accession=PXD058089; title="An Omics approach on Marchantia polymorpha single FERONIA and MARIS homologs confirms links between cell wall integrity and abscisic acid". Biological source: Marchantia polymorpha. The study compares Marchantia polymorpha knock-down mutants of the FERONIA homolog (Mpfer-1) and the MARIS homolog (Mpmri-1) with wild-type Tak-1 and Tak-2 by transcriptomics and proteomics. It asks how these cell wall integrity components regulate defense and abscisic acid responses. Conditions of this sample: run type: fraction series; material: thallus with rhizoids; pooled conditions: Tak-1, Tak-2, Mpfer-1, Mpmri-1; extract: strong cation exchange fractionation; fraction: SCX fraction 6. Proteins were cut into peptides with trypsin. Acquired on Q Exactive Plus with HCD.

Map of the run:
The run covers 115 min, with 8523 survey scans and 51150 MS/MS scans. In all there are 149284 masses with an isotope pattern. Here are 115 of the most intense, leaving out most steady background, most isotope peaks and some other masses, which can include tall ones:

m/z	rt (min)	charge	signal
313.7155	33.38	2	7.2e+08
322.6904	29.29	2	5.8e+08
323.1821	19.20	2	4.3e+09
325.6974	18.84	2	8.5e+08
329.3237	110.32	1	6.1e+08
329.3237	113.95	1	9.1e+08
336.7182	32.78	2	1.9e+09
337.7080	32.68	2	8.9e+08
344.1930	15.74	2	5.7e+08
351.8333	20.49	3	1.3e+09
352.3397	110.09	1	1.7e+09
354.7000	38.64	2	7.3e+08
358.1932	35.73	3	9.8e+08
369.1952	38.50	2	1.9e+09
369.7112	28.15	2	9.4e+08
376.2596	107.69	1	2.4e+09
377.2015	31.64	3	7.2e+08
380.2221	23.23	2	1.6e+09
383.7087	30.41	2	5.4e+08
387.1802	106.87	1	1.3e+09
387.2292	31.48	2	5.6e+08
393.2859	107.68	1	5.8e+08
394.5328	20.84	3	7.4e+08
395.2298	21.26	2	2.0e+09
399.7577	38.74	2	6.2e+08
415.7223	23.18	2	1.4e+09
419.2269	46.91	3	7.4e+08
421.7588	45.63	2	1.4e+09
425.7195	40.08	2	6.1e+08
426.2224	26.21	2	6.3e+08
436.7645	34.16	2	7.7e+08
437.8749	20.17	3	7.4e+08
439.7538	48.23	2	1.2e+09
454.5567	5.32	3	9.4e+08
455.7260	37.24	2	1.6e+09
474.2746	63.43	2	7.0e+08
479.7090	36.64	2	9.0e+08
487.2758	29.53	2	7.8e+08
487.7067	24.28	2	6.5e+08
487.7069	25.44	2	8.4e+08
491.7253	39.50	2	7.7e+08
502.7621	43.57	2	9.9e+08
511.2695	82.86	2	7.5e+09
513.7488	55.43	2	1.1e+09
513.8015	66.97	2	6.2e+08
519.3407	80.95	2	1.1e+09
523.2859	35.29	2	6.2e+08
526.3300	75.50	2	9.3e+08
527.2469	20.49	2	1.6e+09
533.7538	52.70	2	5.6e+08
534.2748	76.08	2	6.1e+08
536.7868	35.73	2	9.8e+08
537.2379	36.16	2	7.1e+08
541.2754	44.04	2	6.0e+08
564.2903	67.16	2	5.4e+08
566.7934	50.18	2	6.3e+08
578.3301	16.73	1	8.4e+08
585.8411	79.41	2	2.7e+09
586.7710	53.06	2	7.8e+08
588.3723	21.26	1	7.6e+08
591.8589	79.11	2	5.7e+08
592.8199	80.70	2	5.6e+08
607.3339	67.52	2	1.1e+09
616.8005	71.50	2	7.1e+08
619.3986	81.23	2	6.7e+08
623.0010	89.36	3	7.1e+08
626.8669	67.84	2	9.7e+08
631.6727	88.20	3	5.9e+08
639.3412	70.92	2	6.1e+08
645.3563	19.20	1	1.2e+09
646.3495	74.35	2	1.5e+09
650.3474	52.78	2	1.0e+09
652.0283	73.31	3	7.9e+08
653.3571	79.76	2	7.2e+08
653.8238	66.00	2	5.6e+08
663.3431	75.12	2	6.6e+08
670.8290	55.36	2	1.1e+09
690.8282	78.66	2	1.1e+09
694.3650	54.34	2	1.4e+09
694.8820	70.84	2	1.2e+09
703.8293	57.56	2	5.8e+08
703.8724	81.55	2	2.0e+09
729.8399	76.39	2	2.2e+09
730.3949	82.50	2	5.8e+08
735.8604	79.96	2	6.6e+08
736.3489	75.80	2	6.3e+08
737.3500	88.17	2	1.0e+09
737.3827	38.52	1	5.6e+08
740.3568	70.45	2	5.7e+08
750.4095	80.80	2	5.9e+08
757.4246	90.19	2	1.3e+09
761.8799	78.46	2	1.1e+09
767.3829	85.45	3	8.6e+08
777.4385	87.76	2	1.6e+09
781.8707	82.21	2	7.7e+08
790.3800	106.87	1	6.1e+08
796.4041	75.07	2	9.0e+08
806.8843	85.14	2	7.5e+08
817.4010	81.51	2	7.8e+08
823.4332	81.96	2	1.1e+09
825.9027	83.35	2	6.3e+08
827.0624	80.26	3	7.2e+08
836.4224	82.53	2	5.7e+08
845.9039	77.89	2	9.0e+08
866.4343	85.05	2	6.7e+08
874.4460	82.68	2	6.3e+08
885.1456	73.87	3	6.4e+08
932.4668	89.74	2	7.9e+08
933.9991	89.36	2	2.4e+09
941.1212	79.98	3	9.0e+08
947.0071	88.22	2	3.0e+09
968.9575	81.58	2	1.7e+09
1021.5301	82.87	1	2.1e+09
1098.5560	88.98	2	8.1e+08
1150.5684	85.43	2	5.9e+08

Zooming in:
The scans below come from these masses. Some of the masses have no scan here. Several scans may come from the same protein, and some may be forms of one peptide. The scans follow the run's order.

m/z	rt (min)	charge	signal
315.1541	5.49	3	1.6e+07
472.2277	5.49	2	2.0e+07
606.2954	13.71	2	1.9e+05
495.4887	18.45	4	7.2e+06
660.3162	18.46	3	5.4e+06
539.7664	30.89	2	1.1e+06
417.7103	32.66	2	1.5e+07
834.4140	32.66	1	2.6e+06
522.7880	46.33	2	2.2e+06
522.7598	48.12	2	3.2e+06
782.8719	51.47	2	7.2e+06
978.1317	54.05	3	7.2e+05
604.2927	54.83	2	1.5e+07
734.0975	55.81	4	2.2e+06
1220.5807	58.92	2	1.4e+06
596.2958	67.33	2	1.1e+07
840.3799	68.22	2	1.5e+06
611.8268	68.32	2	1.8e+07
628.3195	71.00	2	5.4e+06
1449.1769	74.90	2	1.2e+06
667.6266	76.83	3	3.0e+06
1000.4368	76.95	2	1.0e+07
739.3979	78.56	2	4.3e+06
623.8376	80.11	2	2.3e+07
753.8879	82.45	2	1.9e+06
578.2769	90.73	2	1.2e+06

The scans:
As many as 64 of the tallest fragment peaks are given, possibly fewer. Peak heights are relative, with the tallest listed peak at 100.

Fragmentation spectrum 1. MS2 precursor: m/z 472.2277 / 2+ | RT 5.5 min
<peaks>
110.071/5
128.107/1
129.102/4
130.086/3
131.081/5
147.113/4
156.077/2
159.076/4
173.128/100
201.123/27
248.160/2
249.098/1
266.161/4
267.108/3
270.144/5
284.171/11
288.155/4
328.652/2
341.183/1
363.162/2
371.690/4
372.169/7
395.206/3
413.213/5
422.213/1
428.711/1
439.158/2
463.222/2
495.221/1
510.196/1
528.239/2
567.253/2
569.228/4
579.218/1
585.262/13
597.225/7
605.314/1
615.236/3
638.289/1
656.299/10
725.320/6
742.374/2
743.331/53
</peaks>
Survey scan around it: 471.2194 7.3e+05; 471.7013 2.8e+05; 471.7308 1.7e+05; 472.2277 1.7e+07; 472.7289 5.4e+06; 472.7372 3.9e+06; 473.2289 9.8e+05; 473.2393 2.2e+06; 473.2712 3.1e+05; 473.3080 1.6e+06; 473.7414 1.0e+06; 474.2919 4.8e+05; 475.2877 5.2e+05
Rank 1: SLSAGDEHK
ID confidence: 99%
Also possible: none close
Source protein: Uncharacterized protein (AXG93_786s1030, A0A176WKC5)
Identified fragments: 110.071 [imm(H)], 129.102 [y1-H2O+], 130.086 [y1-NH3+], 131.081 [internal-SA-CO], 147.113 [y1+], 159.076 [internal-SA], 173.128 [a2+], 201.123 [b2+], 249.098 [internal-EH-H2O], 266.161 [y2-H2O+], 267.108 [internal-EH], 270.144 [b3-H2O+], 284.171 [y2+], 288.155 [b3+], 328.652 [y6++], 341.183 [b4-H2O+], 363.162 [y7-H2O++], 372.169 [y7++], 395.206 [y3-H2O+], 413.213 [y3+], 428.711 [y8++], 439.158 [internal-GDEH], 463.222 [prec-H2O++], 528.239 [y4+], 567.253 [y5-H2O+], 585.262 [y5+], 638.289 [y6-H2O+], 656.299 [y6+], 725.320 [y7-H2O+], 743.331 [y7+]

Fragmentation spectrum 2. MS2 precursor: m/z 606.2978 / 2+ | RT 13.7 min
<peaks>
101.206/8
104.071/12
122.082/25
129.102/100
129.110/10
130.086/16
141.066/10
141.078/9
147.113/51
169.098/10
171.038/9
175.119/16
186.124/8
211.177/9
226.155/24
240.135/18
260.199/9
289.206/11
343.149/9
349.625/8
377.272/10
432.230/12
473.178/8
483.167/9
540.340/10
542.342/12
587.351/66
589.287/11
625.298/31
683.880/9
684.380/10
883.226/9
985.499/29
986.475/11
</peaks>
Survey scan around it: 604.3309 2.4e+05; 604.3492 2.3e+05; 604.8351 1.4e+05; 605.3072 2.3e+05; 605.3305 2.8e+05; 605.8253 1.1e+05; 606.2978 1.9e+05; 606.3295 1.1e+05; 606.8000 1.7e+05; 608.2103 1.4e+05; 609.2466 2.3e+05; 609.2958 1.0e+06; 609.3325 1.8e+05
Rank 1: no confident match

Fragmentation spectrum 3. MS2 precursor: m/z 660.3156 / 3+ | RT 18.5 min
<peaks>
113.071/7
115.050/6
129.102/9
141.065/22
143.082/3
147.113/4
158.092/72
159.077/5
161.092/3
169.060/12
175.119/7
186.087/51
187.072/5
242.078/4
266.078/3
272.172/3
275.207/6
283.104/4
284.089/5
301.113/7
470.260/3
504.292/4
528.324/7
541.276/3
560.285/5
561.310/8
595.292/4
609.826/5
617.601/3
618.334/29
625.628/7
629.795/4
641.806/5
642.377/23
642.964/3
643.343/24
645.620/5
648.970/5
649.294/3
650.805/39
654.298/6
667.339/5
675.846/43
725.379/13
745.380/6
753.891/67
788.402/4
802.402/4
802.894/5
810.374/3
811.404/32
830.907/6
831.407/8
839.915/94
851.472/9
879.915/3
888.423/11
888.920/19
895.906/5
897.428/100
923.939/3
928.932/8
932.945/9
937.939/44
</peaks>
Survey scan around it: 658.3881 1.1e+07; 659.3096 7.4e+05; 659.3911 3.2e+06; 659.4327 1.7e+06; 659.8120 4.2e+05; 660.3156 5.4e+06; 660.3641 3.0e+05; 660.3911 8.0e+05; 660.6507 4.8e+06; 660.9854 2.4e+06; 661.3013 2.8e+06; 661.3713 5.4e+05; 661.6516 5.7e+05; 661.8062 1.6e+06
Rank 1: NADGN[Deamidated]GVDNNRPPEQKPR
ID confidence: 99%
Also possible: none close
Source protein: CTLH domain-containing protein (AXG93_392s1340, A0A176WRY7)
Identified fragments: 158.092 [a2+], 159.077 [internal-AD-CO], 169.060 [b2-NH3+], 175.119 [y1+], 186.087 [b2+], 187.072 [internal-AD], 272.172 [y2+], 283.104 [b3-H2O+], 284.089 [b3-NH3+], 301.113 [b3+], 504.292 [y8++], 528.324 [y4+], 561.310 [y9++], 618.334 [y10++], 667.339 [y11-NH3++], 675.846 [y11++], 725.379 [y12++], 745.380 [y13-NH3++], 753.891 [y13++], 802.402 [y14-H2O++], 802.894 [y14-NH3++], 811.404 [y14++], 830.907 [y15-H2O++], 831.407 [y15-NH3++], 839.915 [y15++], 851.472 [y7+], 888.423 [y16-H2O++], 888.920 [y16-NH3++], 897.428 [y16++], 923.939 [y17-H2O++], 932.945 [y17++]

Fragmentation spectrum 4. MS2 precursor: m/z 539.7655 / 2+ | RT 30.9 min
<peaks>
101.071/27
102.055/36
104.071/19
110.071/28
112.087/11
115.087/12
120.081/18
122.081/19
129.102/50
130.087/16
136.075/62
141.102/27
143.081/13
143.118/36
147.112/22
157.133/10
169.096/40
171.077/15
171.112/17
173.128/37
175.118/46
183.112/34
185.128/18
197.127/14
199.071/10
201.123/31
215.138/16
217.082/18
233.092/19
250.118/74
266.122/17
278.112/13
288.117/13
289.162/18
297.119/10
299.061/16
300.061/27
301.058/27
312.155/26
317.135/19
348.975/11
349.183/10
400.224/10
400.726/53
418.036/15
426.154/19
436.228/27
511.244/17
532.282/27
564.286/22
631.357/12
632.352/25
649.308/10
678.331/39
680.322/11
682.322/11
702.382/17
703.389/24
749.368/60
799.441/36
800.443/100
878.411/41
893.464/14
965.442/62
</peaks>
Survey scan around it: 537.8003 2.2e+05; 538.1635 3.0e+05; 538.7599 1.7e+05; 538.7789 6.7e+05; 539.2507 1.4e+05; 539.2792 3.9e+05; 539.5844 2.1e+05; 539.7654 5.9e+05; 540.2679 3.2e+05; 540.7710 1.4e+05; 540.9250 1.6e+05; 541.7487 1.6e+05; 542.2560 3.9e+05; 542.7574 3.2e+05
Rank 1: LSEANQFNR
ID confidence: 99%
Also possible: none close
Source protein: AMP-activated protein kinase glycogen-binding domain-containing protein (Mp_7g03320, A0AAF6BVQ0)
Identified fragments: 101.071 [imm(Q)], 102.055 [imm(E)], 112.087 [imm(R-NH3)], 120.081 [imm(F)], 173.128 [a2+], 175.118 [y1+], 183.112 [b2-H2O+], 201.123 [b2+], 288.117 [internal-SEA], 289.162 [y2+], 312.155 [b3-H2O+], 436.228 [y3+], 564.286 [y4+], 678.331 [y5+], 749.368 [y6+], 878.411 [y7+], 965.442 [y8+]

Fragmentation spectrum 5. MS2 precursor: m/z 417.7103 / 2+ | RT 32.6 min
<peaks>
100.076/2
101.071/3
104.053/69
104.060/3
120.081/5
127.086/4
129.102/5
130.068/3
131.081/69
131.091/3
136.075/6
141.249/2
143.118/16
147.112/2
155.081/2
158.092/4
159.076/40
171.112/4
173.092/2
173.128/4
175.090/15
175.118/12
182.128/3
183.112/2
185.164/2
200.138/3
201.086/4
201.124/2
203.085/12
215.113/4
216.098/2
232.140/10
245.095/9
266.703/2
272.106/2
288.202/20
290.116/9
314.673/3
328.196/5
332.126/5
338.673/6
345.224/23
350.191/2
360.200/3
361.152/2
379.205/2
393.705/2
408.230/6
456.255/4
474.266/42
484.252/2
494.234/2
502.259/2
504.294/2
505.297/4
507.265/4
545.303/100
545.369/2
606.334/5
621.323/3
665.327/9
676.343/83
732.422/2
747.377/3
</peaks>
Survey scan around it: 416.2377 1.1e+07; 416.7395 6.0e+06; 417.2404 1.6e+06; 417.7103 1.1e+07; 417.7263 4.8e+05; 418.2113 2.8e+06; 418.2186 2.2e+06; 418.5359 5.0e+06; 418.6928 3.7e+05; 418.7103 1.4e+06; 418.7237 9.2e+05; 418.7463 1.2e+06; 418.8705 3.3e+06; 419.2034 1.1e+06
Rank 1: SAMAELGR
ID confidence: 99%
Also possible: none close
Source protein: uracil phosphoribosyltransferase (Mp_6g03290, A0AAF6BN35)
Identified fragments: 104.053 [imm(M)], 131.081 [a2+], 143.118 [internal-LG-CO], 158.092 [y1-NH3+], 159.076 [b2+], 171.112 [internal-LG], 173.092 [internal-AE-CO], 175.090 [internal-AM-CO], 175.118 [y1+], 201.086 [internal-AE], 203.085 [internal-AM], 215.113 [y2-NH3+], 232.140 [y2+], 272.106 [b3-H2O+], 290.116 [b3+], 328.196 [y3-NH3+], 332.126 [internal-MAE], 338.673 [y6++], 345.224 [y3+], 361.152 [b4+], 456.255 [y4-H2O+], 474.266 [y4+], 545.303 [y5+], 676.343 [y6+], 747.377 [y7+]

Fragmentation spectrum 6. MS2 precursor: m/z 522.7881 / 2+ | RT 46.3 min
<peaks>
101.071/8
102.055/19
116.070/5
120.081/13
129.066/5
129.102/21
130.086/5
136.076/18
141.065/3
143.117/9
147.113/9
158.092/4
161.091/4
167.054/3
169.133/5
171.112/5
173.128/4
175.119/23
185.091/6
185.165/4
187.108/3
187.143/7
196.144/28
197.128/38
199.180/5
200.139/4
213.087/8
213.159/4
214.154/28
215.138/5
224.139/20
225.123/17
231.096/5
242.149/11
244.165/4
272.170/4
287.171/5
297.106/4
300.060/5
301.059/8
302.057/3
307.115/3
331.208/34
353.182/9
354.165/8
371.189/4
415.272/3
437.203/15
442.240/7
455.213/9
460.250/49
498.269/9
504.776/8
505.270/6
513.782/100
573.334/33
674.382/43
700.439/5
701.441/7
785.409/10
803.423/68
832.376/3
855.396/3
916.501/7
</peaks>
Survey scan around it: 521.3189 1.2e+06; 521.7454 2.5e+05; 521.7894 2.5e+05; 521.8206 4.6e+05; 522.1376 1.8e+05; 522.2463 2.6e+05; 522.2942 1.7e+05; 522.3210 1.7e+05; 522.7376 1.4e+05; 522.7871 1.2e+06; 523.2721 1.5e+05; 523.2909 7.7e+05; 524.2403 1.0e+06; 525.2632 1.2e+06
Rank 1: QLETIEGVR
ID confidence: 99%
Also possible: none close
Source protein: AMP-activated protein kinase glycogen-binding domain-containing protein (Mp_7g03320, A0AAF6BVQ0)
Identified fragments: 101.071 [a1+], 102.055 [imm(E)], 158.092 [y1-NH3+], 175.119 [y1+], 187.143 [internal-TI-CO], 197.128 [internal-TI-H2O], 213.087 [internal-ET-H2O], 214.154 [a2+], 215.138 [internal-TI], 224.139 [b2-H2O+], 225.123 [b2-NH3+], 231.096 [internal-ET], 242.149 [b2+], 287.171 [y5++], 331.208 [y3+], 353.182 [b3-H2O+], 354.165 [b3-NH3+], 371.189 [b3+], 442.240 [y4-H2O+], 455.213 [b4-NH3+], 460.250 [y4+], 513.782 [prec-H2O++], 573.334 [y5+], 674.382 [y6+], 785.409 [y7-H2O+], 803.423 [y7+], 916.501 [y8+]

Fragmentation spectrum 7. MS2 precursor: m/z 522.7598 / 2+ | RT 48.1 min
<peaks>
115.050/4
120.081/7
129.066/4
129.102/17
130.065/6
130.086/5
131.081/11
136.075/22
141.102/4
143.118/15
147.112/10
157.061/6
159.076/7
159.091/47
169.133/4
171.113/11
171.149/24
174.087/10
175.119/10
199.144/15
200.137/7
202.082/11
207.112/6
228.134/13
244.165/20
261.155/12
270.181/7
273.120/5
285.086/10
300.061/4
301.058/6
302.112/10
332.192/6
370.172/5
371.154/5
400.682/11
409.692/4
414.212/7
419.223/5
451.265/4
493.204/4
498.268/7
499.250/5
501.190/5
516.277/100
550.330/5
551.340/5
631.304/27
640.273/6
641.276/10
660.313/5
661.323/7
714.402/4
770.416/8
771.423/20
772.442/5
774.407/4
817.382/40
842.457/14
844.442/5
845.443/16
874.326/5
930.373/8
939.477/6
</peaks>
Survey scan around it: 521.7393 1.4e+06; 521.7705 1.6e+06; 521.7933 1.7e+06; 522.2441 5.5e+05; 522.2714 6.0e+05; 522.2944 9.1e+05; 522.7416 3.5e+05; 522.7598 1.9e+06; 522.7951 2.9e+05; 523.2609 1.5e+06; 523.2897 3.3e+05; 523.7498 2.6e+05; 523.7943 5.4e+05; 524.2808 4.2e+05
Rank 1: GGIWDPSANK
ID confidence: 99%
Also possible: none close
Source protein: SMP-30/Gluconolactonase/LRE-like region domain-containing protein (AXG93_4751s1120, A0A176VF38)
Identified fragments: 115.050 [b2+], 129.102 [y1-H2O+], 130.086 [y1-NH3+], 131.081 [internal-SA-CO], 143.118 [internal-GI-CO], 147.112 [y1+], 159.076 [internal-SA], 159.091 [imm(W)], 171.113 [internal-GI], 200.137 [a3+], 228.134 [b3+], 261.155 [y2+], 273.120 [internal-SAN], 302.112 [internal-WD], 332.192 [y3+], 370.172 [internal-PSAN], 371.154 [internal-DPSA], 400.682 [y7-NH3++], 414.212 [b4+], 419.223 [y4+], 498.268 [y5-H2O+], 499.250 [y5-NH3+], 516.277 [y5+], 631.304 [y6+], 817.382 [y7+]

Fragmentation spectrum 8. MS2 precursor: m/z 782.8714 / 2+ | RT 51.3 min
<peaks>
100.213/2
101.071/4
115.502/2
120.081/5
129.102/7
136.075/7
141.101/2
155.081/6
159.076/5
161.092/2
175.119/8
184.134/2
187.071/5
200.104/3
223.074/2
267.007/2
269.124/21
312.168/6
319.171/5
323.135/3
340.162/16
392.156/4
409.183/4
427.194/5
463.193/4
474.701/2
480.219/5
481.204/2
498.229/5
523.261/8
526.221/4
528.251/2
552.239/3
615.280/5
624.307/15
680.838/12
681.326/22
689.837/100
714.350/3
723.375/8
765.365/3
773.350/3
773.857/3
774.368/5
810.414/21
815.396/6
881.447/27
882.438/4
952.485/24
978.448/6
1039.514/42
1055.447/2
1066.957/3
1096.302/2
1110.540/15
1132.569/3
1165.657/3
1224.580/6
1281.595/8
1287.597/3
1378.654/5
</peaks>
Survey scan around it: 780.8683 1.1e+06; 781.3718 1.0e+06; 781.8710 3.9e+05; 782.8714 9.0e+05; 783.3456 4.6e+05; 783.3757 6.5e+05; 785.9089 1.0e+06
Rank 1: GEPGNASAASVTGFGSR
ID confidence: 99%
Also possible: none close
Source protein: phosphoenolpyruvate carboxykinase (ATP) (MARPO_0012s0074, A0A2R6XJ26)
Identified fragments: 120.081 [imm(F)], 155.081 [internal-PG], 159.076 [a2+], 175.119 [y1+], 187.071 [b2+], 269.124 [internal-PGN], 319.171 [y3+], 323.135 [b4-H2O+], 340.162 [internal-PGNA], 427.194 [internal-PGNAS], 498.229 [a6+], 523.261 [y5+], 526.221 [b6+], 624.307 [y6+], 680.838 [y15-H2O++], 681.326 [y15-NH3++], 689.837 [y15++], 723.375 [y7+], 773.857 [prec-H2O++], 810.414 [y8+], 881.447 [y9+], 952.485 [y10+], 1039.514 [y11+], 1110.540 [y12+], 1224.580 [y13+], 1281.595 [y14+], 1378.654 [y15+]

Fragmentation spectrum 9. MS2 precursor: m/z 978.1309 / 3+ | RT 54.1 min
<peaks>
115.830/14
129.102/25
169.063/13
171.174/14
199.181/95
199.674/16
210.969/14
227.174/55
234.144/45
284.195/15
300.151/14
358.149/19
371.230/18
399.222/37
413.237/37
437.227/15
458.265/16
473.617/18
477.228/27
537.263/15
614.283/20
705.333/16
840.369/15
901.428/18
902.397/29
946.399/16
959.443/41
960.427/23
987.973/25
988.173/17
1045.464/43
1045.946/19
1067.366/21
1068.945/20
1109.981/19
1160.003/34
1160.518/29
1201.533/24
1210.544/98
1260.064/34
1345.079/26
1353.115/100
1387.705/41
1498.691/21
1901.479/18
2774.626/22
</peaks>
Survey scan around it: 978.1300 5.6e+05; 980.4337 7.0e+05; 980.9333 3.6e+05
Rank 1: LLGEVTTQDDKIDESQNGSSSLHQDSK picked at isotope +1
ID confidence: 90%
Also possible: none close
Source protein: AMP-activated protein kinase glycogen-binding domain-containing protein (Mp_7g03320, A0AAF6BVQ0)
Identified fragments: 129.102 [y1-H2O+], 199.181 [a2+], 227.174 [b2+], 234.144 [y2+], 284.195 [b3+], 399.222 [internal-LGEV], 413.237 [b4+], 477.228 [y4+], 614.283 [y5+], 901.428 [y8+], 987.973 [y18++], 1045.464 [y19++], 1160.003 [y21++], 1201.533 [y22-H2O++], 1210.544 [y22++], 1260.064 [y23++], 1353.115 [y25++]

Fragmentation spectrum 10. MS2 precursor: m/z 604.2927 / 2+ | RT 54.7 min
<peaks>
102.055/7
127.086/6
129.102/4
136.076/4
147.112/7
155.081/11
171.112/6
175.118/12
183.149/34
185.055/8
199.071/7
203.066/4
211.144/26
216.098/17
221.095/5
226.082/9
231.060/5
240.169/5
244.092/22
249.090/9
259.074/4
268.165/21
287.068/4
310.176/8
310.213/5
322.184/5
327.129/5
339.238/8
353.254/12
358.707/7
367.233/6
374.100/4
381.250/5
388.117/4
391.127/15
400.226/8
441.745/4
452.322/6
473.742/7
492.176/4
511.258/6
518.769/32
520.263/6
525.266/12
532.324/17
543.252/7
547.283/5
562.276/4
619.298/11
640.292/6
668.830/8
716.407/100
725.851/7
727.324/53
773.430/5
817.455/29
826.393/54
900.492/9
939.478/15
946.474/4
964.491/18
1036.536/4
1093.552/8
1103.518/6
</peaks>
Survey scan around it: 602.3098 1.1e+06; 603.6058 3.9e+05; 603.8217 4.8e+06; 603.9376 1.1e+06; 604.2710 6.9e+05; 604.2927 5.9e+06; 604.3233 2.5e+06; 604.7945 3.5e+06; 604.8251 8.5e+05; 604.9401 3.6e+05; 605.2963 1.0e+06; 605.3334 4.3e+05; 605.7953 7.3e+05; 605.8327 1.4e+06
Rank 1: NEM[Oxidation]TPSPLFR
ID confidence: 99%
Also possible: none close
Source protein: uracil phosphoribosyltransferase (Mp_6g03290, A0AAF6BN35)
Identified fragments: 102.055 [imm(E)], 175.118 [y1+], 216.098 [a2+], 226.082 [b2-H2O+], 244.092 [b2+], 322.184 [y2+], 327.129 [b3-CH4SO+], 358.707 [y6++], 374.100 [b3-NH3+], 391.127 [b3+], 400.226 [y7-H2O++], 473.742 [y8-H2O++], 492.176 [b4+], 532.324 [y4+], 716.407 [y6+], 817.455 [y7+], 900.492 [y8-CH4SO+], 946.474 [y8-H2O+], 964.491 [y8+]
Likely co-fragmented peptide: LGPLVSDSQYK/2 at m/z 603.82, with 147.112 [y1+], 171.112 [b2+], 268.165 [b3+], 310.176 [y2+], 381.250 [b4+], 525.266 [y4+], 640.292 [y5+], 727.324 [y6+], 826.393 [y7+], 939.478 [y8+], 1093.552 [y10+]

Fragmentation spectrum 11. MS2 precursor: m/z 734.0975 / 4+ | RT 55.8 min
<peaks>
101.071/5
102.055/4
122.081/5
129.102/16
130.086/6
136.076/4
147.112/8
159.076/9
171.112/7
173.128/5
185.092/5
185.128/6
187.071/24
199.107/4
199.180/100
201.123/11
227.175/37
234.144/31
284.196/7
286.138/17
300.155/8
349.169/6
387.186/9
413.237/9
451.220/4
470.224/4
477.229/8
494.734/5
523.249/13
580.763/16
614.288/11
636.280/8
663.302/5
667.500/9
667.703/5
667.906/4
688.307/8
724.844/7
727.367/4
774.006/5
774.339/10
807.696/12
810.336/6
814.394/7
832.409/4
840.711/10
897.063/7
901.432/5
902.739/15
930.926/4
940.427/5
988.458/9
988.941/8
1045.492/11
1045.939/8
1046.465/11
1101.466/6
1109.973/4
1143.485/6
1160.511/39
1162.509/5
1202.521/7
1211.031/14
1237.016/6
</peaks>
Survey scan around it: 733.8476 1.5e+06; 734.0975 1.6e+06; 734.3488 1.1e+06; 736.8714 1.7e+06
Rank 1: LLGEVTTQDDKIDESQN[Deamidated]GSSSLHQDSK picked at isotope +1
ID confidence: 90%
Also possible: none close
Source protein: AMP-activated protein kinase glycogen-binding domain-containing protein (Mp_7g03320, A0AAF6BVQ0)
Identified fragments: 101.071 [imm(Q)], 102.055 [imm(E)], 129.102 [y1-H2O+], 130.086 [y1-NH3+], 147.112 [y1+], 159.076 [internal-GE-CO], 171.112 [internal-LG], 173.128 [internal-VT-CO], 187.071 [internal-GE], 199.180 [a2+], 201.123 [internal-VT], 227.175 [b2+], 234.144 [y2+], 284.196 [b3+], 286.138 [internal-GEV], 300.155 [internal-LGE], 349.169 [y3+], 387.186 [internal-GEVT], 413.237 [b4+], 451.220 [y8++], 477.229 [y4+], 494.734 [y9++], 523.249 [y10++], 580.763 [y11++], 614.288 [y5+], 636.280 [y12-NH3++], 688.307 [y13++], 727.367 [y6+], 774.006 [y21+++], 774.339 [y21+++ 13C], 807.696 [y22+++], 810.336 [y15++], 814.394 [y7+], 840.711 [y23+++], 901.432 [y8+], 902.739 [y25+++], 930.926 [y17++], 940.427 [y26+++], 988.458 [y9+], 1045.492 [y10+], 1045.939 [y19++], 1101.466 [y20-NH3++], 1109.973 [y20++], 1143.485 [y11-NH3+], 1160.511 [y11+], 1202.521 [y22-NH3++], 1211.031 [y22++]

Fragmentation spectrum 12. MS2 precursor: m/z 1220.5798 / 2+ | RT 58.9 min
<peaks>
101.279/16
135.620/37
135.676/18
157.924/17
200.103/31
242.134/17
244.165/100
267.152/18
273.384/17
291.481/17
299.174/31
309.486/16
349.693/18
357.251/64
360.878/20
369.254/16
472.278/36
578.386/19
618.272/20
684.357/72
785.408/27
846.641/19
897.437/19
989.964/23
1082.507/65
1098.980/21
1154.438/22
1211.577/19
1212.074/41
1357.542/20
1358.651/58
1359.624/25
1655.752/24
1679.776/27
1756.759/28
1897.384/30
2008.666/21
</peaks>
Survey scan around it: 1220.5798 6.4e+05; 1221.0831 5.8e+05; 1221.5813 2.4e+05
Rank 1: AQVYNAGGPSHPQNAYTPDDLPK
ID confidence: 99%
Also possible: none close
Source protein: CTLH domain-containing protein (AXG93_392s1340, A0A176WRY7)
Identified fragments: 200.103 [b2+], 244.165 [y2+], 299.174 [b3+], 357.251 [y3+], 472.278 [y4+], 684.357 [y6+], 785.408 [y7+], 897.437 [y17++], 989.964 [y19++], 1082.507 [b11+], 1098.980 [b21++], 1211.577 [prec-H2O++], 1212.074 [prec-NH3++], 1358.651 [y12+], 1655.752 [b16+], 1679.776 [y15+]

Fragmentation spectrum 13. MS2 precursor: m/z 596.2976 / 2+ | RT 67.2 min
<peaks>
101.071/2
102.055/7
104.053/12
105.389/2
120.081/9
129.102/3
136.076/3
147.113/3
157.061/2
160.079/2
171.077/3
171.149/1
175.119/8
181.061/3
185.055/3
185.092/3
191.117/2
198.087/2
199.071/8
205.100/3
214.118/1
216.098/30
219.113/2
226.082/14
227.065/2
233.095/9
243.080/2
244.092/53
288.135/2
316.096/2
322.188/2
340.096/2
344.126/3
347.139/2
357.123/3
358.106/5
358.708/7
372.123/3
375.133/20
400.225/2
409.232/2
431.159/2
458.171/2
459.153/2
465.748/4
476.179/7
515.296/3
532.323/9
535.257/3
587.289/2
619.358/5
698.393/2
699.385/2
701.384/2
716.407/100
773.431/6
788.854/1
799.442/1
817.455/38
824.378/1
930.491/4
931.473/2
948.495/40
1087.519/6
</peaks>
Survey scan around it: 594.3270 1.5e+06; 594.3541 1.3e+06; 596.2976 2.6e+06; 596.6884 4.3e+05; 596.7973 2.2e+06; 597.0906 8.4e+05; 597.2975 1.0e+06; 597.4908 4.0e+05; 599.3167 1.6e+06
Against scan 10, the neutral mass is about 15.99 Da lighter. The peaks in common include scan 10's b2+, y1+, y2+, y4+, y6+, y6++ and y7+. Shifted by that mass: scan 10's b3+ to 375.133, b4+ to 476.179, y8+ to 948.495.
Rank 1: NEMTPSPLFR
ID confidence: 99%
Also possible: none close
Source protein: uracil phosphoribosyltransferase (Mp_6g03290, A0AAF6BN35)
Identified fragments: 102.055 [imm(E)], 104.053 [imm(M)], 120.081 [imm(F)], 175.119 [y1+], 185.092 [internal-PS], 205.100 [internal-MT-CO], 216.098 [a2+], 226.082 [b2-H2O+], 227.065 [b2-NH3+], 233.095 [internal-MT], 244.092 [b2+], 322.188 [y2+], 347.139 [a3+], 357.123 [b3-H2O+], 358.106 [b3-NH3+], 358.708 [y6++], 375.133 [b3+], 400.225 [y7-H2O++], 409.232 [y7++], 458.171 [b4-H2O+], 459.153 [b4-NH3+], 465.748 [y8-H2O++], 476.179 [b4+], 515.296 [y4-NH3+], 532.323 [y4+], 587.289 [prec-H2O++], 619.358 [y5+], 698.393 [y6-H2O+], 699.385 [y6-NH3+], 716.407 [y6+], 799.442 [y7-H2O+], 817.455 [y7+], 930.491 [y8-H2O+], 931.473 [y8-NH3+], 948.495 [y8+]

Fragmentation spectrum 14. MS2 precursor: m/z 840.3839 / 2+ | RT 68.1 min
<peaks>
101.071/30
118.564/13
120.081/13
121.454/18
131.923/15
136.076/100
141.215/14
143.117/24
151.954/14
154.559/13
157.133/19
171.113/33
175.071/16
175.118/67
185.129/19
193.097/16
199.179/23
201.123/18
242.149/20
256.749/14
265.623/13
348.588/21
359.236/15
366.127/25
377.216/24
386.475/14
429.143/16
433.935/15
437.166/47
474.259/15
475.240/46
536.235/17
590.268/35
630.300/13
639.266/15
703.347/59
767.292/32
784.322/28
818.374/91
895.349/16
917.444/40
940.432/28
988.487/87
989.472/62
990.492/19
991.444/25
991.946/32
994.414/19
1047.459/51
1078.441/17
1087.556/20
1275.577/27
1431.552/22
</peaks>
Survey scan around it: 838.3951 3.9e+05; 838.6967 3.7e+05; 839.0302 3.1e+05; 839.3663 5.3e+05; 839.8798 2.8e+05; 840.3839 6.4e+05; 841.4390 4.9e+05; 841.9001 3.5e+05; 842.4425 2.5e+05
Rank 1: unknown

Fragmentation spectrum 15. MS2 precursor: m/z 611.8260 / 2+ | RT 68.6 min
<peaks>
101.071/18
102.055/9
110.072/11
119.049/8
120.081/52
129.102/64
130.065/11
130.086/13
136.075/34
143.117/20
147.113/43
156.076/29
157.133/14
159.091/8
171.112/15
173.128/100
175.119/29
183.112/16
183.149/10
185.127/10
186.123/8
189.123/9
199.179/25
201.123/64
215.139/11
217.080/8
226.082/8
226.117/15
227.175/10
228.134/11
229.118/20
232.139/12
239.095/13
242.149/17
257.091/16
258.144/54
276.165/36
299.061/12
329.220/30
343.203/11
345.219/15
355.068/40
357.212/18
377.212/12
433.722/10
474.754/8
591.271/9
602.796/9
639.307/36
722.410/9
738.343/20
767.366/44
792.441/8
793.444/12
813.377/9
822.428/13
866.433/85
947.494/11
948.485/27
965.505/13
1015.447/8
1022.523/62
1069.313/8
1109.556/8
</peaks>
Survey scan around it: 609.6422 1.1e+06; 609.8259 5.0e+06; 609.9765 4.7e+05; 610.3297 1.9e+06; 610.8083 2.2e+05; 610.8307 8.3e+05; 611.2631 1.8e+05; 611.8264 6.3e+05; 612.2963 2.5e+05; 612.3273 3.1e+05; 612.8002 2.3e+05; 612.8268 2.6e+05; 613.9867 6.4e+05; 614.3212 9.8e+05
Rank 1: SLGVVQFDTTR
ID confidence: 99%
Also possible: none close
Source protein: CTLH domain-containing protein (AXG93_392s1340, A0A176WRY7)
Identified fragments: 101.071 [imm(Q)], 120.081 [imm(F)], 143.117 [internal-LG-CO], 171.112 [internal-LG], 173.128 [a2+], 175.119 [y1+], 183.112 [b2-H2O+], 201.123 [b2+], 217.080 [internal-DT], 228.134 [internal-VQ], 258.144 [b3+], 276.165 [y2+], 329.220 [a4+], 357.212 [b4+], 377.212 [y3+], 433.722 [y7++], 639.307 [y5+], 767.366 [y6+], 866.433 [y7+], 948.485 [y8-NH3+], 965.505 [y8+], 1022.523 [y9+]

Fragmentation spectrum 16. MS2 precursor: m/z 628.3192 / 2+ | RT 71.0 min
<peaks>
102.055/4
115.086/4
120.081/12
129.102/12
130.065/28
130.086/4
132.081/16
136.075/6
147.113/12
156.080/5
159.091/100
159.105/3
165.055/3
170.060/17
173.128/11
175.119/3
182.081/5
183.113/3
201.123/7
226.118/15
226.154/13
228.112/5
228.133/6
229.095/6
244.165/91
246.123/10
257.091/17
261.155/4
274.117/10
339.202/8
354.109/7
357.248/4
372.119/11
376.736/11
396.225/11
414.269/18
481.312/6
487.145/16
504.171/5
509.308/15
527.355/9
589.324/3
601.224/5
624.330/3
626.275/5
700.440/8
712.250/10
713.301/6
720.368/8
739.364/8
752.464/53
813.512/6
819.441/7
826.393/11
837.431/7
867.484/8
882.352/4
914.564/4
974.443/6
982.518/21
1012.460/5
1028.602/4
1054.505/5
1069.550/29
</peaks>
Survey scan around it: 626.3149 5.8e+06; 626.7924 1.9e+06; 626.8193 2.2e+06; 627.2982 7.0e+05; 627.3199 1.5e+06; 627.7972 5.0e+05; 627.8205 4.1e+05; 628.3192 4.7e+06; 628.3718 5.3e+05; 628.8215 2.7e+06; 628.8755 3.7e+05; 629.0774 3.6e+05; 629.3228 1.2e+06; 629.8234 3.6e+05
Rank 1: WSDDPQLGIPK
ID confidence: 99%
Also possible: none close
Source protein: AB hydrolase-1 domain-containing protein (Mp_3g21540, A0AAF6B397)
Identified fragments: 129.102 [y1-H2O+], 130.086 [y1-NH3+], 147.113 [y1+], 159.091 [imm(W)], 226.118 [internal-PQ], 226.154 [y2-H2O+], 244.165 [y2+], 246.123 [a2+], 274.117 [b2+], 339.202 [internal-PQL], 357.248 [y3+], 376.736 [y7++], 396.225 [internal-PQLG], 414.269 [y4+], 504.171 [b4+], 509.308 [internal-PQLGI], 527.355 [y5+], 601.224 [b5+], 712.250 [b6-NH3+], 752.464 [y7+], 867.484 [y8+], 982.518 [y9+], 1069.550 [y10+]

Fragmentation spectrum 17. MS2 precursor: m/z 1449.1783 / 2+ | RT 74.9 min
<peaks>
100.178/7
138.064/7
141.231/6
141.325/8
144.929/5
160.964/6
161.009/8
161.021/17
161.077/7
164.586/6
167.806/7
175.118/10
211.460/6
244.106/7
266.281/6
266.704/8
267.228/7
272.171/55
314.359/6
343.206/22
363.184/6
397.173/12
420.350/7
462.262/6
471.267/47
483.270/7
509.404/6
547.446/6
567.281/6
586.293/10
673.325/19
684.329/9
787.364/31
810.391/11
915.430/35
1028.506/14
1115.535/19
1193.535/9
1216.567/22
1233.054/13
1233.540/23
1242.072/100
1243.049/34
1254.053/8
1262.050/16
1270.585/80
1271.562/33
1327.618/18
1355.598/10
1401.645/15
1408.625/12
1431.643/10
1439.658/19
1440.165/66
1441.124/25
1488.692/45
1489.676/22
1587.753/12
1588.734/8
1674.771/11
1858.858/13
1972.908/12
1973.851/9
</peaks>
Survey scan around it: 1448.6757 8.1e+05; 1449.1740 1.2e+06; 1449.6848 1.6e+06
Rank 1: WGIGPPSDNGGPSSVSGQTSIQNSDQAPR picked at isotope +1
ID confidence: 99%
Also possible: none close
Source protein: CTLH domain-containing protein (AXG93_392s1340, A0A176WRY7)
Identified fragments: 175.118 [y1+], 244.106 [b2+], 272.171 [y2+], 343.206 [y3+], 471.267 [y4+], 586.293 [y5+], 673.325 [y6+], 787.364 [y7+], 810.391 [b8+], 915.430 [y8+], 1028.506 [y9+], 1115.535 [y10+], 1193.535 [y24++], 1216.567 [y11+], 1233.054 [y25-H2O++], 1233.540 [y25-NH3++], 1242.072 [y25++], 1262.050 [y26-NH3++], 1270.585 [y26++], 1327.618 [y12-NH3+], 1401.645 [y13+], 1408.625 [b15+], 1439.658 [prec-H2O++], 1440.165 [prec-NH3++], 1488.692 [y14+], 1587.753 [y15+], 1674.771 [y16+], 1858.858 [y18+], 1972.908 [y20+]

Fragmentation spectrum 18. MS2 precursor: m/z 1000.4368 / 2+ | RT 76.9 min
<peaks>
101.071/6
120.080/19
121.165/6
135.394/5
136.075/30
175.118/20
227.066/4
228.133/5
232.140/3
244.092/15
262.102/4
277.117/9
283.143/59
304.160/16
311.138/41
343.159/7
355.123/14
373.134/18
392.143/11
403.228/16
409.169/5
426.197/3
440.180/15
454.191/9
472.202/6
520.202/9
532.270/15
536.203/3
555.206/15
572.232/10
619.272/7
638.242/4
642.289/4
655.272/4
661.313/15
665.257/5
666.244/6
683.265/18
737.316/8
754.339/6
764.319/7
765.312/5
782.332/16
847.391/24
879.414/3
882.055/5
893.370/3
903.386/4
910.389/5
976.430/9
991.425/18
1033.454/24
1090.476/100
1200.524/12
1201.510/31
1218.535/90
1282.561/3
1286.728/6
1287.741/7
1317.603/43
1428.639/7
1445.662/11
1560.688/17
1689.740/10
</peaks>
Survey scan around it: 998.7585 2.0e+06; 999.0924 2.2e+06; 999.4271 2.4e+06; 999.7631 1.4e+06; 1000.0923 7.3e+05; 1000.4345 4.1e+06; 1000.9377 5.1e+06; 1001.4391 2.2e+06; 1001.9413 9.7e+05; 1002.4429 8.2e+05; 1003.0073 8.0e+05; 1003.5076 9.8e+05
Rank 1: YFEDQVQGGEWEEVER
ID confidence: 99%
Also possible: none close
Source protein: CTLH domain-containing protein (AXG93_392s1340, A0A176WRY7)
Identified fragments: 101.071 [imm(Q)], 120.080 [imm(F)], 136.075 [imm(Y)], 175.118 [y1+], 228.133 [internal-QV], 244.092 [internal-DQ], 277.117 [internal-FE], 283.143 [a2+], 304.160 [y2+], 311.138 [b2+], 343.159 [internal-DQV], 355.123 [internal-EDQ-H2O], 373.134 [internal-EDQ], 392.143 [internal-FED], 403.228 [y3+], 440.180 [b3+], 472.202 [internal-EDQV], 520.202 [internal-FEDQ], 532.270 [y4+], 555.206 [b4+], 655.272 [a5+], 661.313 [y5+], 665.257 [b5-H2O+], 666.244 [b5-NH3+], 683.265 [b5+], 754.339 [a6+], 764.319 [b6-H2O+], 765.312 [b6-NH3+], 782.332 [b6+], 847.391 [y6+], 893.370 [b7-NH3+], 910.389 [b7+], 976.430 [y7+], 991.425 [prec-H2O++], 1033.454 [y8+], 1090.476 [y9+], 1200.524 [y10-H2O+], 1201.510 [y10-NH3+], 1218.535 [y10+], 1317.603 [y11+], 1428.639 [y12-NH3+], 1445.662 [y12+], 1560.688 [y13+], 1689.740 [y14+]

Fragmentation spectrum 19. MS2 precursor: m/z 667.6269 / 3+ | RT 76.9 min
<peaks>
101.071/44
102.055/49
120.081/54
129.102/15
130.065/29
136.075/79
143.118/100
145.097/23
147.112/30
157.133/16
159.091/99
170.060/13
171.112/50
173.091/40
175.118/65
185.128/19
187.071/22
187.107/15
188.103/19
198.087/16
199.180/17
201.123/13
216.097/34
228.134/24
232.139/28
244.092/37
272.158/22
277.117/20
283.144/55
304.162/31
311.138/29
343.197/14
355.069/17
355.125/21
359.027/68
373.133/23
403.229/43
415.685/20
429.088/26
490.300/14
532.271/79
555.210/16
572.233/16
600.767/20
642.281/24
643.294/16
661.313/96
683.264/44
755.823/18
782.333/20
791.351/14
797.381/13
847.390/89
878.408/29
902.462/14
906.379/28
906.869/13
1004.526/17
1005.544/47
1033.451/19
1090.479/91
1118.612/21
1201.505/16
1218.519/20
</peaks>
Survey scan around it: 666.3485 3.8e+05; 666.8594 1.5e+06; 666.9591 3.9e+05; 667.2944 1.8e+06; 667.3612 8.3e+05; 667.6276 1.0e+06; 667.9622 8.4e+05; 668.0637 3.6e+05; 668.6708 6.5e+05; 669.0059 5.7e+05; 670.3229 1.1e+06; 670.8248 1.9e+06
Rank 1: YFEDQVQGGEWEEVER picked at isotope +1
ID confidence: 99%
Also possible: none close
Source protein: CTLH domain-containing protein (AXG93_392s1340, A0A176WRY7)
Identified fragments: 101.071 [imm(Q)], 102.055 [imm(E)], 120.081 [imm(F)], 136.075 [imm(Y)], 159.091 [imm(W)], 175.118 [y1+], 187.071 [internal-GE], 216.097 [internal-DQ-CO], 228.134 [internal-QV], 244.092 [internal-DQ], 277.117 [internal-FE], 283.144 [a2+], 304.162 [y2+], 311.138 [b2+], 355.125 [internal-EDQ-H2O], 373.133 [internal-EDQ], 403.229 [y3+], 415.685 [y6-NH3++], 532.271 [y4+], 555.210 [b4+], 600.767 [y10-H2O++], 661.313 [y5+], 683.264 [b5+], 782.333 [b6+], 847.390 [y6+], 1033.451 [y8+], 1090.479 [y9+], 1201.505 [y10-NH3+]

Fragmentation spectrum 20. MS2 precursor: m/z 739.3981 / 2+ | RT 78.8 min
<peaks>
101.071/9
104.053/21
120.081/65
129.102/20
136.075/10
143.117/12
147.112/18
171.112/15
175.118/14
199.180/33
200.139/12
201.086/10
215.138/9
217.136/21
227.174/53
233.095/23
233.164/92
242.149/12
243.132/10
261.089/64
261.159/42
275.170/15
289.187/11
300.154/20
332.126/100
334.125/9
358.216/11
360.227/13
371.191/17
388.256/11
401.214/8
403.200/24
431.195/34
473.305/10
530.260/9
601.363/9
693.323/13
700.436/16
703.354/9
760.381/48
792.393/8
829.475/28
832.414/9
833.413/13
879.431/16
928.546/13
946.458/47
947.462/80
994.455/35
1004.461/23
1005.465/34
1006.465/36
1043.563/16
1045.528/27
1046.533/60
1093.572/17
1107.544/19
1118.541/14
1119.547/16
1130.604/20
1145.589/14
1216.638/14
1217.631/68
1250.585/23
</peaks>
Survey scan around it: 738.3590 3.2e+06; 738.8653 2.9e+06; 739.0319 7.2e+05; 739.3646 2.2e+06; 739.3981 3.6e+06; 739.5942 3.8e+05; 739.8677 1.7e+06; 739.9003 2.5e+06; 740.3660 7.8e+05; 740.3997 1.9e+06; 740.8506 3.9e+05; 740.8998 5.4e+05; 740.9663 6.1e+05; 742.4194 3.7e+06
Rank 1: LFSSDVEVQLAAAK
ID confidence: 99%
Also possible: none close
Source protein: Proline iminopeptidase (Mp_1g20070, A0AAF6AS49)
Identified fragments: 101.071 [imm(Q)], 120.081 [imm(F)], 129.102 [y1-H2O+], 147.112 [y1+], 200.139 [y2-H2O+], 233.164 [a2+], 261.159 [b2+], 289.187 [y3+], 360.227 [y4+], 473.305 [y5+], 601.363 [y6+], 700.436 [y7+], 829.475 [y8+], 928.546 [y9+], 1043.563 [y10+], 1130.604 [y11+], 1217.631 [y12+]
Likely co-fragmented peptide: MEAVVWGGEELGAK/2 at m/z 738.36, with 261.089 [b2+], 275.170 [y3+], 332.126 [b3+], 388.256 [y4+], 431.195 [b4+], 530.260 [b5+], 703.354 [y7+], 760.381 [y8+], 946.458 [y9+], 1045.528 [y10+]

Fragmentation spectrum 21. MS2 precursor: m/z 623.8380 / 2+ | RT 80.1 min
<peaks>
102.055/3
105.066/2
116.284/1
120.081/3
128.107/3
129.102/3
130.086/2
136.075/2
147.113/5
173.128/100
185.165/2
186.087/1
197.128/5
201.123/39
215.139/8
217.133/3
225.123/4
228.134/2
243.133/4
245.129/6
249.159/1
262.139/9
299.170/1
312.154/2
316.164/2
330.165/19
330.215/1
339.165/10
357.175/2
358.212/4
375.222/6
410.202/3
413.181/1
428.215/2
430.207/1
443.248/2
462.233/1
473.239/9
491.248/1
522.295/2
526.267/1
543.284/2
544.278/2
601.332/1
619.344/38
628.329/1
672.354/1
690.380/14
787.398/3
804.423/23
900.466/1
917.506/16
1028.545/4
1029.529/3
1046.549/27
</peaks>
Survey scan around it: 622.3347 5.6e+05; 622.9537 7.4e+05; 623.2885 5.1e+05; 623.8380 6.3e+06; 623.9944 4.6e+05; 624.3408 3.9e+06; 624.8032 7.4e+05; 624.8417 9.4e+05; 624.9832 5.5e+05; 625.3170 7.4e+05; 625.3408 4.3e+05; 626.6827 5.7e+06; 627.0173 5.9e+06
Rank 1: SIELNAPFIDK
ID confidence: 99%
Also possible: none close
Source protein: AB hydrolase-1 domain-containing protein (Mp_3g21540, A0AAF6B397)
Identified fragments: 102.055 [imm(E)], 120.081 [imm(F)], 129.102 [y1-H2O+], 130.086 [y1-NH3+], 147.113 [y1+], 173.128 [a2+], 186.087 [internal-NA], 201.123 [b2+], 215.139 [internal-IE-CO], 217.133 [internal-PF-CO], 225.123 [internal-IE-H2O], 228.134 [internal-LN], 243.133 [internal-IE], 245.129 [internal-PF], 262.139 [y2+], 299.170 [internal-LNA], 312.154 [b3-H2O+], 316.164 [internal-APF], 330.165 [b3+], 339.165 [internal-ELN-H2O], 357.175 [internal-ELN], 358.212 [internal-PFI], 375.222 [y3+], 428.215 [internal-ELNA], 430.207 [internal-NAPF], 443.248 [b4+], 473.239 [internal-PFID], 522.295 [y4+], 601.332 [y5-H2O+], 619.344 [y5+], 628.329 [b6+], 690.380 [y6+], 787.398 [y7-NH3+], 804.423 [y7+], 917.506 [y8+], 1028.545 [y9-H2O+], 1029.529 [y9-NH3+], 1046.549 [y9+]

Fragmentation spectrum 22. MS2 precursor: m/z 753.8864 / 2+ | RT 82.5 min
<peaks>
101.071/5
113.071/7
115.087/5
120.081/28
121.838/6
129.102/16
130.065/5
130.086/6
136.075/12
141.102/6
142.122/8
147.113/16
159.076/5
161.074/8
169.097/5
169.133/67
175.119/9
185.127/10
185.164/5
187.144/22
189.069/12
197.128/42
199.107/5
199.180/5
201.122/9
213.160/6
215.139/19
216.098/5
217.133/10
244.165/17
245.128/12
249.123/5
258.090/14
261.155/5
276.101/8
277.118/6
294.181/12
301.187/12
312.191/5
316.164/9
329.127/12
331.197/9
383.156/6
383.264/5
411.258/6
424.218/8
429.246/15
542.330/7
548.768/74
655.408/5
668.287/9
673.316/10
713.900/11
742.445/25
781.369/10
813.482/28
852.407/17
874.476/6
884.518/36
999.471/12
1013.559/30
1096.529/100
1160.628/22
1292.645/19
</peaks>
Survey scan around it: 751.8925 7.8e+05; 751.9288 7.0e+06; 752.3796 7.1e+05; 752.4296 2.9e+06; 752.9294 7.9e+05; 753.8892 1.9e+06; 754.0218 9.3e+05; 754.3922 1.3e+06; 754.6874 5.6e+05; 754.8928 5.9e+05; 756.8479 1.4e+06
Rank 1: GMSAFEAASLIQGPK
ID confidence: 99%
Also possible: none close
Source protein: C-terminal processing peptidase (Mp_7g16940, A0AAF6C0K3)
Identified fragments: 101.071 [imm(Q)], 120.081 [imm(F)], 129.102 [y1-H2O+], 130.086 [y1-NH3+], 147.113 [y1+], 161.074 [a2+], 189.069 [b2+], 244.165 [y2+], 258.090 [b3-H2O+], 276.101 [b3+], 301.187 [y3+], 329.127 [b4-H2O+], 429.246 [y4+], 542.330 [y5+], 655.408 [y6+], 742.445 [y7+], 813.482 [y8+], 884.518 [y9+], 1013.559 [y10+], 1160.628 [y11+]

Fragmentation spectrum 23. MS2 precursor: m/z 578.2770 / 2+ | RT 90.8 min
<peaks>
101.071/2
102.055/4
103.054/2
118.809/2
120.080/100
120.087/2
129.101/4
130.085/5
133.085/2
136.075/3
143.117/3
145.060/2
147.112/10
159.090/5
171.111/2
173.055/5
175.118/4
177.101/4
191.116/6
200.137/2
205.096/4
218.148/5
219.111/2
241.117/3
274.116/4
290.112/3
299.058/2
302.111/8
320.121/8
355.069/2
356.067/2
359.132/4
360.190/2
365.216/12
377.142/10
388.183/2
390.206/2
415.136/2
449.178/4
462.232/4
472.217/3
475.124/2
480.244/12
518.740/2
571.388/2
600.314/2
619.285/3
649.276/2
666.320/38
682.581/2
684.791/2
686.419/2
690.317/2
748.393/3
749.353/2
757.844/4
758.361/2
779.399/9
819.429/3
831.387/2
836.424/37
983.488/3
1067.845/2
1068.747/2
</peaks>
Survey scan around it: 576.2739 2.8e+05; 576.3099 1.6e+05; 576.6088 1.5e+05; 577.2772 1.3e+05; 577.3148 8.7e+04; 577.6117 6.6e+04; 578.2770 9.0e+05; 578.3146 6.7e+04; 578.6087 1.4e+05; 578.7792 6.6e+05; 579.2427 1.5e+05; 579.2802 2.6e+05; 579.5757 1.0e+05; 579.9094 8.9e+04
Rank 1: DGFGIWDFAK
ID confidence: 99%
Also possible: none close
Source protein: SMP-30/Gluconolactonase/LRE-like region domain-containing protein (AXG93_4751s1120, A0A176VF38)
Identified fragments: 120.080 [imm(F)], 129.101 [y1-H2O+], 130.085 [y1-NH3+], 143.117 [internal-GI-CO], 145.060 [a2+], 147.112 [y1+], 159.090 [imm(W)], 171.111 [internal-GI], 173.055 [b2+], 177.101 [internal-GF-CO], 191.116 [internal-FA-CO], 200.137 [y2-H2O+], 205.096 [internal-GF], 218.148 [y2+], 219.111 [internal-FA], 302.111 [b3-H2O+], 320.121 [b3+], 359.132 [b4-H2O+], 365.216 [y3+], 377.142 [b4+], 390.206 [y6++], 449.178 [internal-WDF], 462.232 [y4-H2O+], 472.217 [b5-H2O+], 480.244 [y4+], 666.320 [y5+], 779.399 [y6+], 836.424 [y7+], 983.488 [y8+]

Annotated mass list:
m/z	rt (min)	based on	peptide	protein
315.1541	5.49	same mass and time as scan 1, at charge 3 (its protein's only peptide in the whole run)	SLSAGDEHK	Uncharacterized protein (A0A176WKC5) (rests on one peptide)
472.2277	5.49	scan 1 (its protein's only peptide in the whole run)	SLSAGDEHK	Uncharacterized protein (A0A176WKC5) (rests on one peptide)
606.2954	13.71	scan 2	no label	-
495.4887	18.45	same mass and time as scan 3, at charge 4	NADGN[Deamidated]GVDNNRPPEQKPR	CTLH domain-containing protein (A0A176WRY7)
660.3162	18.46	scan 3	NADGN[Deamidated]GVDNNRPPEQKPR	CTLH domain-containing protein (A0A176WRY7)
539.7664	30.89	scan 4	LSEANQFNR	AMP-activated protein kinase glycogen-binding domain-containing protein (A0AAF6BVQ0)
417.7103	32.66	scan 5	SAMAELGR	uracil phosphoribosyltransferase (A0AAF6BN35)
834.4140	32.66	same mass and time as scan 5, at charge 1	SAMAELGR	uracil phosphoribosyltransferase (A0AAF6BN35)
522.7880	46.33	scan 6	QLETIEGVR	AMP-activated protein kinase glycogen-binding domain-containing protein (A0AAF6BVQ0)
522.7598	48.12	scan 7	GGIWDPSANK	SMP-30/Gluconolactonase/LRE-like region domain-containing protein (A0A176VF38)
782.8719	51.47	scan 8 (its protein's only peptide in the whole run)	GEPGNASAASVTGFGSR	phosphoenolpyruvate carboxykinase (ATP) (A0A2R6XJ26) (rests on one peptide)
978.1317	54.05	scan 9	LLGEVTTQDDKIDESQNGSSSLHQDSK picked at isotope +1	AMP-activated protein kinase glycogen-binding domain-containing protein (A0AAF6BVQ0)
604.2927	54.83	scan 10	NEM[Oxidation]TPSPLFR	uracil phosphoribosyltransferase (A0AAF6BN35)
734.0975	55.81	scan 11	LLGEVTTQDDKIDESQN[Deamidated]GSSSLHQDSK picked at isotope +1	AMP-activated protein kinase glycogen-binding domain-containing protein (A0AAF6BVQ0)
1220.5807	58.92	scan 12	AQVYNAGGPSHPQNAYTPDDLPK	CTLH domain-containing protein (A0A176WRY7)
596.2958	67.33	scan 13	NEMTPSPLFR	uracil phosphoribosyltransferase (A0AAF6BN35)
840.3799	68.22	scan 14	no label	-
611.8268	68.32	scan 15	SLGVVQFDTTR	CTLH domain-containing protein (A0A176WRY7)
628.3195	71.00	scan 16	WSDDPQLGIPK	AB hydrolase-1 domain-containing protein (A0AAF6B397)
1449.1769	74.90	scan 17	WGIGPPSDNGGPSSVSGQTSIQNSDQAPR picked at isotope +1	CTLH domain-containing protein (A0A176WRY7)
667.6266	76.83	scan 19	YFEDQVQGGEWEEVER picked at isotope +1	CTLH domain-containing protein (A0A176WRY7)
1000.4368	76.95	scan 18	YFEDQVQGGEWEEVER	CTLH domain-containing protein (A0A176WRY7)
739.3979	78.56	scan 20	LFSSDVEVQLAAAK	Proline iminopeptidase (A0AAF6AS49)
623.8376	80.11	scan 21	SIELNAPFIDK	AB hydrolase-1 domain-containing protein (A0AAF6B397)
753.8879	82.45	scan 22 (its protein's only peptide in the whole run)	GMSAFEAASLIQGPK	C-terminal processing peptidase (A0AAF6C0K3) (rests on one peptide)
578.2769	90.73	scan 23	DGFGIWDFAK	SMP-30/Gluconolactonase/LRE-like region domain-containing protein (A0A176VF38)

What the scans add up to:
- Scans 3, 12, 15, 17, 18 and 19: 5 peptides of CTLH domain-containing protein (AXG93_392s1340, A0A176WRY7). These scans cover residues 40-55, 326-348, 601-611, 771-788 and 1156-1184 of its 1184 residues.
- Scans 4, 6, 9 and 11: 3 peptides of AMP-activated protein kinase glycogen-binding domain-containing protein (Mp_7g03320, A0AAF6BVQ0). These scans cover residues 89-115, 138-146 and 218-226 of its 310 residues.
- Scans 5, 10 and 13: 2 peptides of uracil phosphoribosyltransferase (Mp_6g03290, A0AAF6BN35). These scans cover residues 108-125 of its 300 residues.
- Scans 7 and 23: 2 peptides of SMP-30/Gluconolactonase/LRE-like region domain-containing protein (AXG93_4751s1120, A0A176VF38). These scans cover residues 66-75 and 124-133 of its 351 residues.
- Scans 16 and 21: 2 peptides of AB hydrolase-1 domain-containing protein (Mp_3g21540, A0AAF6B397). These scans cover residues 186-196 and 239-249 of its 326 residues.